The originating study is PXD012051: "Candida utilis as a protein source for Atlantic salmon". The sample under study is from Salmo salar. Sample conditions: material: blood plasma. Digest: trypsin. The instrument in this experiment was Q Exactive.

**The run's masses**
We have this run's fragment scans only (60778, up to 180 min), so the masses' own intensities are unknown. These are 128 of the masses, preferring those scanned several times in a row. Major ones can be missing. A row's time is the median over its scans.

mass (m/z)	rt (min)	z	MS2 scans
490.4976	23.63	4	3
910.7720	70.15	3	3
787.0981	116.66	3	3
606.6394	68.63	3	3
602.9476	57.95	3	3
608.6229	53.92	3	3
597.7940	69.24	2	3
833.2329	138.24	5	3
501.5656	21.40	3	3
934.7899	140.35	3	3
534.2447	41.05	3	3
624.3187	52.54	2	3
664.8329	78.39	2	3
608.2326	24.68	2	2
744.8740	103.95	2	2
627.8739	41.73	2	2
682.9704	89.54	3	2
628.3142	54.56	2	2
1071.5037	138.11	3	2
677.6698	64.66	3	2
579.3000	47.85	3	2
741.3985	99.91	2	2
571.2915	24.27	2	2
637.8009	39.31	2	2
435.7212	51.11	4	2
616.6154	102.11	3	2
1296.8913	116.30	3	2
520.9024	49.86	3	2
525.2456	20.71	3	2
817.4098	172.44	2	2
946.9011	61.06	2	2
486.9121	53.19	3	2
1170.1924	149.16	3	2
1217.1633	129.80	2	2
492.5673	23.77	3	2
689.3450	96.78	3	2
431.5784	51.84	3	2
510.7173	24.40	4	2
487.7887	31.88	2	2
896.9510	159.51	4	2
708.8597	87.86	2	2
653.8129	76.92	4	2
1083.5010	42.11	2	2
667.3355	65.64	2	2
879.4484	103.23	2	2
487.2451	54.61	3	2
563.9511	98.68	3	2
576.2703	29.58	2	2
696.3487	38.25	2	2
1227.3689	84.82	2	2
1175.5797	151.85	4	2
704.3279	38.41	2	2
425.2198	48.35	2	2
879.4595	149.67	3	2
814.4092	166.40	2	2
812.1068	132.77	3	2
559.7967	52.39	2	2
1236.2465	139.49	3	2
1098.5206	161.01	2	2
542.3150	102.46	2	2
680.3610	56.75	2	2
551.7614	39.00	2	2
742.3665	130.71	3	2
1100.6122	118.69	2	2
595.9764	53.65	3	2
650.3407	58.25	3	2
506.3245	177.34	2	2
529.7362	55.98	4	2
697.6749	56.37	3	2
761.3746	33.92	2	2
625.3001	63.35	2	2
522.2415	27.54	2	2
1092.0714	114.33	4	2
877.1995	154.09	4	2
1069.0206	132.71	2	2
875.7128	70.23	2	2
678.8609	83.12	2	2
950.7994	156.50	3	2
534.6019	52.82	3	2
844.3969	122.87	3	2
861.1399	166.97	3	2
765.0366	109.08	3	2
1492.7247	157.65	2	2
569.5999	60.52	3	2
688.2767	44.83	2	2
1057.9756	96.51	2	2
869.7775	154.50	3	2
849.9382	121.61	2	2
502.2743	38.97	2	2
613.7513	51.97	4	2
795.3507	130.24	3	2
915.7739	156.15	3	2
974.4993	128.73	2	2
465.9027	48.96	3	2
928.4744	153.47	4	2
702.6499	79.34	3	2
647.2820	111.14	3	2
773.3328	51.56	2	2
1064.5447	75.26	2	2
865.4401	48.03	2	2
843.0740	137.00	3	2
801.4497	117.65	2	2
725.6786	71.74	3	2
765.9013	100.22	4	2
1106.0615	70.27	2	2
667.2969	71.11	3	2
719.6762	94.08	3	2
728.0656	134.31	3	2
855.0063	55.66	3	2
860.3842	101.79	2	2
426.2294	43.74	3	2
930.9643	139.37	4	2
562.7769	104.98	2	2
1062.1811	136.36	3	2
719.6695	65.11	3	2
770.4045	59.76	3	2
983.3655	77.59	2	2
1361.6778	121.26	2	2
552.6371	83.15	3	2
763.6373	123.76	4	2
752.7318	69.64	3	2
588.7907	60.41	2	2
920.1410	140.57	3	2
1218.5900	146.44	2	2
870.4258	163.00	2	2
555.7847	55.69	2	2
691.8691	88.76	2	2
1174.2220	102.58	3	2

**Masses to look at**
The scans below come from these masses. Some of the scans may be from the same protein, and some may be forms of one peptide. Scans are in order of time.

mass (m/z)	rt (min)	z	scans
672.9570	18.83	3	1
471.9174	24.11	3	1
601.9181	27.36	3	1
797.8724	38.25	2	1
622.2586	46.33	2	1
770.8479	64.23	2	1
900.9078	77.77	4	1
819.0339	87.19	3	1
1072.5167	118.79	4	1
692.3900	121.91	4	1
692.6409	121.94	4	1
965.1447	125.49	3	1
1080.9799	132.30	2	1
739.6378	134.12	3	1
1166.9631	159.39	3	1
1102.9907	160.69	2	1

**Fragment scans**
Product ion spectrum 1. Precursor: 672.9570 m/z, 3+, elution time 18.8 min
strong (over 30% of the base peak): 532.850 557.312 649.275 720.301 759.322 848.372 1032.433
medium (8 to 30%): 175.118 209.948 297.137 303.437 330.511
Proposed peptides:
* GRDTEAELC[Carbamidomethyl]HQQQC[Carbamidomethyl]ER (90%)
Protein: A disintegrin and metalloproteinase with thrombospondin motifs 13 (adamts13, A0A1S3NJZ7)
Peak assignments:
y5 720.30
y6 848.37
b9 1032.43
b7 759.32
b11^2 649.28
y1 175.12

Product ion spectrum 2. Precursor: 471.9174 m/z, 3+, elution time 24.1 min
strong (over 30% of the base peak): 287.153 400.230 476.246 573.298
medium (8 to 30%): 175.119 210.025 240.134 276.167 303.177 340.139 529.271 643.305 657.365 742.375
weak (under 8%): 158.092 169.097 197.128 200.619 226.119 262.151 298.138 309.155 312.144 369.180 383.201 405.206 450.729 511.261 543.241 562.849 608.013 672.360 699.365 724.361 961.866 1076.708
Proposed peptides:
* AKGAEEGVVPAETR (99%)
Protein: Serum lectin isoform 1 precursor isoform X1 (ssl-2, A0ABM3E246)
Peak assignments:
y5 573.30
y5^2 287.15
y4 476.25
y2 276.17
b8 742.38
y1 175.12
b7 643.31
b3-17 240.13
y3 405.21
internal PA 169.10
b8-18 724.36
internal VP 197.13
internal PAE 298.14
y1-17 158.09

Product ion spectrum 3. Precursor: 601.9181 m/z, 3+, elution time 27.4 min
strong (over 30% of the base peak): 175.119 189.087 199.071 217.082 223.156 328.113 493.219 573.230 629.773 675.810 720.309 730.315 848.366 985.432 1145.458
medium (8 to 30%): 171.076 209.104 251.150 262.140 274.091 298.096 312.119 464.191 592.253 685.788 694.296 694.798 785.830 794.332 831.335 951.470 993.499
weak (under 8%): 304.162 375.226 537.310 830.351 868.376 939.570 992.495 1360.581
Compared with scan 1, this peptide measures about 213.12 Da lighter. Shared peaks include that scan's y1, y5 and y6.
Proposed peptides:
* DTEAELC[Carbamidomethyl]HQQQC[Carbamidomethyl]ER (99%)
Protein: A disintegrin and metalloproteinase with thrombospondin motifs 13 (adamts13, A0A1S3NJZ7)
Peak assignments:
y6 848.37
a2 189.09
b2-18 199.07
y5 720.31
y7 985.43
y1 175.12
y7^2 493.22
y8 1145.46
y9^2 629.77
b2 217.08
y8^2 573.23
b3-18 328.11
y4 592.25
y10-17^2 685.79
y3 464.19
y12-17^2 785.83
y6-17 831.34
y12^2 794.33
y10^2 iso1 694.80
internal C[Carbamidomethyl]H 298.10
y10^2 694.30
y6-18 830.35
y2 304.16

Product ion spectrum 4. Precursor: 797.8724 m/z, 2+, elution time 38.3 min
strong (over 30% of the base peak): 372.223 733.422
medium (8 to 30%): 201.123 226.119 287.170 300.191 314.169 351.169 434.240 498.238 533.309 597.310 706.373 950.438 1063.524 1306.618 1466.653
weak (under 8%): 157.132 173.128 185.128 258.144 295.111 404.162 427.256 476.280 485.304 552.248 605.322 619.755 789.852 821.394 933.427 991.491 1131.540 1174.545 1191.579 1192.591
Proposed peptides:
* KC[Carbamidomethyl]DQLEDTELTSR (99%)
Protein: A disintegrin and metalloproteinase with thrombospondin motifs 13 (adamts13, A0A1S3NJZ7)
Peak assignments:
y11 1306.62
y8 950.44
y6 706.37
y9 1063.52
y12 1466.65
y10 iso1 1192.59
y10-17 1174.55
y7 821.39
y8-17 933.43
y10 1191.58
y4 476.28
b3 404.16
y5 605.32

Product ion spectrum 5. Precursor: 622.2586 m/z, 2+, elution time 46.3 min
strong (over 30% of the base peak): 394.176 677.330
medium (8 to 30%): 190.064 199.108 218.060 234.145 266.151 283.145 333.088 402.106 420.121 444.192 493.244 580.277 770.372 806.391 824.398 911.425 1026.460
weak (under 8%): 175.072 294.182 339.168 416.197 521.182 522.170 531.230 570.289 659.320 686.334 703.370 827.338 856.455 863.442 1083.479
Proposed peptides:
* C[Carbamidomethyl]GN[Deamidated]SFPSVC[Carbamidomethyl]SK (99%)
Protein: Serum lectin isoform 1 precursor isoform X1 (ssl-2, A0ABM3E246)
Peak assignments:
y6 677.33
y3 394.18
y7 824.40
b2 218.06
y5 580.28
y4 493.24
y8 911.43
a2 190.06
b4 420.12
y2 234.15
b4-18 402.11
internal PSVC[Carbamidomethyl] 444.19
b3 333.09
y9 1026.46
y7-18 806.39
y6-18 659.32
y10 1083.48
y6^2 339.17

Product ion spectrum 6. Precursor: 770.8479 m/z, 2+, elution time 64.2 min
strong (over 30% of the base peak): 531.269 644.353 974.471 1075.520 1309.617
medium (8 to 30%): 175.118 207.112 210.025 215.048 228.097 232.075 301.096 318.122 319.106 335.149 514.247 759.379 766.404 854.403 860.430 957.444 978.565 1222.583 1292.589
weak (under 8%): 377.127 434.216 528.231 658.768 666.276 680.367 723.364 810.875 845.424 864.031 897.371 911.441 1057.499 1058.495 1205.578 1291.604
Proposed peptides:
* AC[Carbamidomethyl]SFTNTDLPVC[Carbamidomethyl]R (99%)
Protein: A disintegrin and metalloproteinase with thrombospondin motifs 13 (adamts13, A0A1S3NJZ7)
Peak assignments:
y5 644.35
y4 531.27
y9 1075.52
y11 1309.62
y8 974.47
b2 232.08
y6 759.38
y1 175.12
y7 860.43
b3 319.11
y4-17 514.25
b3-18 301.10
y10 1222.58
y2-17 318.12
y2 335.15
y8-17 957.44
y11-17 1292.59
y9-17 1058.50
y11-18 1291.60
y3 434.22
y9-18 1057.50

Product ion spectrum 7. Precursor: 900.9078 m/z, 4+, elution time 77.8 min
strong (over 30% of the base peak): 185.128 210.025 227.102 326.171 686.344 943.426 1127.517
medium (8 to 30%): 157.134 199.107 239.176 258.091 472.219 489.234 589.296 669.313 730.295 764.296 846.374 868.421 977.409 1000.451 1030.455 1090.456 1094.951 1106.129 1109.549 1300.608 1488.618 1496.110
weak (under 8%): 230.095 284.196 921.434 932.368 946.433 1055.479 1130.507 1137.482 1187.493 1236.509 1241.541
Proposed peptides:
* LAVPEVYC[Carbamidomethyl]DASSKPEPHTESC[Carbamidomethyl]N[Deamidated]PSPC[Carbamidomethyl]PPMWR via the M+1 peak (70%)
* LAVPEVYC[Carbamidomethyl]DASSKPEPHTESC[Carbamidomethyl]NPSPC[Carbamidomethyl]PPMWR via the M+2 peak (20%)
Deamidation and a 13C precursor both add about 1 Da.
Protein: A disintegrin and metalloproteinase with thrombospondin motifs 13 (adamts13, A0A1S3NJZ7)
Peak assignments, taking the likeliest candidate:
y7 943.43
b2 185.13
y5 686.34
internal PE 227.10
y9 1127.52
internal VPE 326.17
a2 157.13
y16^2 977.41
y6 846.37
y7^2 472.22
internal PE-28 199.11
internal PC[Carbamidomethyl] 258.09
y25^2 1496.11
internal PEVY 489.23
y28^3 1106.13
internal PEVYC[Carbamidomethyl]D 764.30
y18^2 1090.46
y5-17 669.31
y4 589.30
y8 1030.46
b3 284.20
y21^2 1241.54
internal PC[Carbamidomethyl]-28 230.10

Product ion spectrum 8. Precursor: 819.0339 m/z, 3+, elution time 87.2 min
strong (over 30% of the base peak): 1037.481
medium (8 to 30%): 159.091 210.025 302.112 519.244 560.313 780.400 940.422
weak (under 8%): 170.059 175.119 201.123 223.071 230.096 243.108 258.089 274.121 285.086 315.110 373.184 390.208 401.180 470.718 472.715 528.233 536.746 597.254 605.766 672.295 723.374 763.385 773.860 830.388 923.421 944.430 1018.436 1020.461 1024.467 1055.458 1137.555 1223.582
Proposed peptides:
* WDVKDWNQC[Carbamidomethyl]SVPC[Carbamidomethyl]GYGIQSR (99%)
Protein: A disintegrin and metalloproteinase with thrombospondin motifs 13 (adamts13, A0A1S3NJZ7)
Peak assignments:
y9 1037.48
y7 780.40
y9^2 519.24
y8 940.42
b2 302.11
imm. W 159.09
y5 560.31
internal PC[Carbamidomethyl] 258.09
y6 723.37
y3 390.21
internal PC[Carbamidomethyl]-28 230.10
b8^2 536.75
b6 830.39
internal NQ 243.11
y1 175.12
b8-17 1055.46
b7 944.43
y11 1223.58
y9-17 1020.46
b7^2 472.72
b8-17^2 528.23
internal PC[Carbamidomethyl]G 315.11
y8^2 470.72
a2 274.12
a3 373.18
b3 401.18

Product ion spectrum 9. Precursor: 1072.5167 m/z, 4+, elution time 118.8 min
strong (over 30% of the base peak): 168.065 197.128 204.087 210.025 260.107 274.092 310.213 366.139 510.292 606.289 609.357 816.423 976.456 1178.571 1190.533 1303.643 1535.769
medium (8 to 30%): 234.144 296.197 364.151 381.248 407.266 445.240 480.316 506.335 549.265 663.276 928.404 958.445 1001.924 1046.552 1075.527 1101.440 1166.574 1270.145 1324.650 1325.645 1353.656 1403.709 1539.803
Proposed peptides:
* YEGGHDVEVDHSLC[Carbamidomethyl]SGLFKPPVLVSC[Carbamidomethyl]VIDVC[Carbamidomethyl]PIGWESK via the M+2 peak (90%)
Protein: A disintegrin and metalloproteinase with thrombospondin motifs 13 (adamts13, A0A1S3NJZ7)
Peak assignments:
y7 816.42
y5 606.29
y8 976.46
y10 1190.53
y11 1303.64
internal PVL 310.21
y9 1075.53
y2 234.14
b10 1101.44
b17^2 928.40
b12^2 663.28
internal PPVL 407.27
y8-18 958.45
b25-17^2 1353.66
b18^2 1001.92
internal PPVLV 506.34
y4 549.27

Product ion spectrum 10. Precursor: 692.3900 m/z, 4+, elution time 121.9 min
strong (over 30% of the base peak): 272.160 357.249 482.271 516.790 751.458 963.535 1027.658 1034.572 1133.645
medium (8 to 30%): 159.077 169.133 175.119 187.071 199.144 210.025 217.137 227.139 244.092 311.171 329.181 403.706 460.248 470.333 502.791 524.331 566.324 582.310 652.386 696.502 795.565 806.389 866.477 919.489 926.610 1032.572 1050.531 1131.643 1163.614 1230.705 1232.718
Proposed peptides:
* SAIMPEVTHLELLVVVAPDVQLVHR via the M+1 peak (90%)
Protein: A disintegrin and metalloproteinase with thrombospondin motifs 13 (adamts13, A0A1S3NJZ7)
Peak assignments:
y8 963.54
b3 272.16
y8^2 482.27
y9 1034.57
y6 751.46
y10 1133.65
b2 159.08
y5 652.39
y11 1232.72
y1 175.12
y7 866.48
y4 524.33
internal VV 199.14

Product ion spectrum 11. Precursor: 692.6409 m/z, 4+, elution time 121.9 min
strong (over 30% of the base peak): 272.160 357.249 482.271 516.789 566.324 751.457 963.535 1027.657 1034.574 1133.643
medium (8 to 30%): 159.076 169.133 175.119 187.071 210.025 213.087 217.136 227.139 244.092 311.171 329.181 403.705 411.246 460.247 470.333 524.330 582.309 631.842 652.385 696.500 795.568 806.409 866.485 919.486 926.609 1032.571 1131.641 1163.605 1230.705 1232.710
Proposed peptides:
* SAIMPEVTHLELLVVVAPDVQLVHR via the M+2 peak (99%)
Protein: A disintegrin and metalloproteinase with thrombospondin motifs 13 (adamts13, A0A1S3NJZ7)
Peak assignments:
y8 963.54
b3 272.16
y9 1034.57
y8^2 482.27
y10 1133.64
y6 751.46
b2 159.08
y11 1232.71
y7 866.49
y5 652.39
y1 175.12
internal PD 213.09
y4 524.33
y3 411.25

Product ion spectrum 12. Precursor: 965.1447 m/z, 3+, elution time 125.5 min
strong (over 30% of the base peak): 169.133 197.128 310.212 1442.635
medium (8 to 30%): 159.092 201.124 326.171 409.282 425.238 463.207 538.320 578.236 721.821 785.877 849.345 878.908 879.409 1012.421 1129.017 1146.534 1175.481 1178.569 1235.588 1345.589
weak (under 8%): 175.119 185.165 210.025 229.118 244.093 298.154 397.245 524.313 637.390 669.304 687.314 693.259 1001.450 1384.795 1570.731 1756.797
Proposed peptides:
* DLPVLVGSLQDWKPGLYYGVDDQC[Carbamidomethyl]R (99%)
Protein: A disintegrin and metalloproteinase with thrombospondin motifs 13 (adamts13, A0A1S3NJZ7)
Peak assignments:
y12 1442.64
internal PV 197.13
internal PV-28 169.13
internal LPV 310.21
y3 463.21
b4 425.24
y7 849.35
y8 1012.42
y19^2 1129.02
a2 201.12
y9 1175.48
b3 326.17
y4 578.24
b5 538.32
internal PVLV 409.28
y12^2 721.82
y14^2 iso1 879.41
imm. W 159.09
y13^2 785.88
y11 1345.59
y14^2 878.91
b2 229.12
y5 693.26
y13 1570.73
y14 1756.80
y1 175.12
internal QD 244.09
b6 637.39
a4 397.25

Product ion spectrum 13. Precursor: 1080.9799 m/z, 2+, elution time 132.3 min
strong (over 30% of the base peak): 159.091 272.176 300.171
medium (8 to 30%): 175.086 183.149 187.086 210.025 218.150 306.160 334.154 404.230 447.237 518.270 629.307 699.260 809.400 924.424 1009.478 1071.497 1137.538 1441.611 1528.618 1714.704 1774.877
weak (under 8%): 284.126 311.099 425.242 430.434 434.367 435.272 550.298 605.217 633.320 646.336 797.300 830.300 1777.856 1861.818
Proposed peptides:
* LWFWSD[Dehydrated]GSEFDYQNWAK (60%)
* LWFWSDGSE[Dehydrated]FDYQNWAK (15%)
* LWFWSDGS[Dehydrated]EFDYQNWAK (10%)
* other (15%)
Too few site-determining ions to place the modification firmly.
Protein: Serum lectin isoform 1 precursor isoform X1 (ssl-2, A0ABM3E246)
Peak assignments, taking the likeliest candidate:
b2 300.17
a2 272.18
imm. W 159.09
y13 1528.62
internal WF-28 306.16
y6 809.40
y7 924.42
internal WF 334.15
y8 1071.50
b3 447.24
y4 518.27
y3 404.23
y14 1714.70
y2 218.15
y12 1441.61
y5-17 629.31
y5 646.34
y15 1861.82
b4 633.32

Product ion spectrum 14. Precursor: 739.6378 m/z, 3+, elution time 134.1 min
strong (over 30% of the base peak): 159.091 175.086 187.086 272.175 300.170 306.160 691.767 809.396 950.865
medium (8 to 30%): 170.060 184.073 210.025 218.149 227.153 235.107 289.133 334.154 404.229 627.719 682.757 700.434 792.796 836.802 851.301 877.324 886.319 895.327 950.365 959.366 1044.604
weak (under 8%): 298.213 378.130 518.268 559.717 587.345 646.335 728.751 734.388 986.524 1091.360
Proposed peptides:
* LWFWSDGSEFDYQNWAK with a calcium ion in place of two protons (+37.947 Da); the site is not settled (90%)
Protein: Serum lectin isoform 1 precursor isoform X1 (ssl-2, A0ABM3E246)
Peak assignments:
a2 272.18
imm. W 159.09
b2 300.17
y15-17^2 950.87
internal WF-28 306.16
y11^2 691.77
y6 809.40
y11-18^2 682.76
y14-17^2 877.32
y15^2 959.37
internal WF 334.15
y13^2 792.80
y15-18^2 950.37
y2 218.15
y3 404.23
y4 518.27
y5 646.34

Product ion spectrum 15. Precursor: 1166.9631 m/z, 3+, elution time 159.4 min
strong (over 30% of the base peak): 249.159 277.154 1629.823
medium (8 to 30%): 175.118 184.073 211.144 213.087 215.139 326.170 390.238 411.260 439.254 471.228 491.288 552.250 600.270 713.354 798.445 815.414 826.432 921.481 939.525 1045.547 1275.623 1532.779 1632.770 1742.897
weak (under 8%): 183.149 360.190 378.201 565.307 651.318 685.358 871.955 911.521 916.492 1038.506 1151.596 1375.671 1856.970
Proposed peptides:
* LYLTPDLLPLMEELLLPGTVTEETHIQVYR via the M+2 peak (90%)
Protein: A disintegrin and metalloproteinase with thrombospondin motifs 13 (adamts13, A0A1S3NJZ7)
Peak assignments:
y14 1629.82
b2 277.15
a2 249.16
internal PDL 326.17
internal PLMEEL 713.35
y14^2 815.41
internal LT 215.14
internal PLMEE 600.27
y15 1742.90
internal PD 213.09
internal PDLL 439.25
b7-18 798.45
y10 1275.62
internal PLME 471.23
b3 390.24
b4 491.29
y1 175.12
y8 1045.55
y13 1532.78
internal LP 211.14
b8-18 911.52
y4 565.31
b6-18 685.36
y7 916.49
internal YLT-18 360.19
internal YLT 378.20
internal LP-28 183.15
y15^2 871.96

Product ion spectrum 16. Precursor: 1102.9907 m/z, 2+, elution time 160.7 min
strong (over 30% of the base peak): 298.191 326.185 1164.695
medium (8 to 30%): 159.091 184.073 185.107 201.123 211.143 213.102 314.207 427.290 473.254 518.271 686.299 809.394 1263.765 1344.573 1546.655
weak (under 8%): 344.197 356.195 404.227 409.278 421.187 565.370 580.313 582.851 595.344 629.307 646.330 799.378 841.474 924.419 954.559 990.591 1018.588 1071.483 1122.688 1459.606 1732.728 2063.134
Against scan 14, the neutral mass is about 11.92 Da lighter. Shared peaks include scan 14's y3, y4, y5 and y6.
Proposed peptides:
* [Delta:H(2)C(2)]-LWFWSDGSEFDYQNWAK (85%)
* other (15%)
Protein: Serum lectin isoform 1 precursor isoform X1 (ssl-2, A0ABM3E246)
Peak assignments:
b2 326.19
a2 298.19
b3 473.25
y2-17 201.12
y6 809.39
imm. W 159.09
y13 1546.66
y11 1344.57
y4 518.27
y5 646.33
y7 924.42
y8 1071.48
y3 404.23
y14 1732.73
y5-17 629.31
y12 1459.61
internal FWS 421.19

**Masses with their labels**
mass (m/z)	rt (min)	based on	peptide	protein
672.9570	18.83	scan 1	GRDTEAELC[Carbamidomethyl]HQQQC[Carbamidomethyl]ER	adamts13
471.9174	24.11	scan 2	AKGAEEGVVPAETR	ssl-2
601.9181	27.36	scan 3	DTEAELC[Carbamidomethyl]HQQQC[Carbamidomethyl]ER	adamts13
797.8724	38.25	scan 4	KC[Carbamidomethyl]DQLEDTELTSR	adamts13
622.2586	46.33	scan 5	C[Carbamidomethyl]GN[Deamidated]SFPSVC[Carbamidomethyl]SK	ssl-2
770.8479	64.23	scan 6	AC[Carbamidomethyl]SFTNTDLPVC[Carbamidomethyl]R	adamts13
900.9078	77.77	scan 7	LAVPEVYC[Carbamidomethyl]DASSKPEPHTESC[Carbamidomethyl]N[Deamidated]PSPC[Carbamidomethyl]PPMWR via the M+1 peak (uncertain)	adamts13
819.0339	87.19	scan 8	WDVKDWNQC[Carbamidomethyl]SVPC[Carbamidomethyl]GYGIQSR	adamts13
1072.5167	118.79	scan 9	YEGGHDVEVDHSLC[Carbamidomethyl]SGLFKPPVLVSC[Carbamidomethyl]VIDVC[Carbamidomethyl]PIGWESK via the M+2 peak	adamts13
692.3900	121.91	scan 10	SAIMPEVTHLELLVVVAPDVQLVHR via the M+1 peak	adamts13
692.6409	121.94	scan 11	SAIMPEVTHLELLVVVAPDVQLVHR via the M+2 peak	adamts13
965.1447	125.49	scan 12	DLPVLVGSLQDWKPGLYYGVDDQC[Carbamidomethyl]R	adamts13
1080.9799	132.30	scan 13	LWFWSD[Dehydrated]GSEFDYQNWAK (site uncertain)	ssl-2
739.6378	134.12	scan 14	LWFWSDGSEFDYQNWAK, carrying a calcium ion in place of two protons (+37.947 Da) at an undetermined site	ssl-2
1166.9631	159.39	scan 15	LYLTPDLLPLMEELLLPGTVTEETHIQVYR via the M+2 peak	adamts13
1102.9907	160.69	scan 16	[Delta:H(2)C(2)]-LWFWSDGSEFDYQNWAK	ssl-2

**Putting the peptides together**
- Scans 1, 3, 4, 6, 7, 8, 9, 10, 11, 12 and 15: 10 peptides of A disintegrin and metalloproteinase with thrombospondin motifs 13 (adamts13, A0A1S3NJZ7). These scans cover residues 203-227, 413-437, 446-458, 552-567, 757-786, 966-1003, 1057-1087, 1206-1225 and 1398-1410 of its 1555 residues.
- Scans 2, 5, 13, 14 and 16: 3 peptides of Serum lectin isoform 1 precursor isoform X1 (ssl-2, A0ABM3E246). These scans cover residues 38-51, 127-143 and 171-181 of its 189 residues.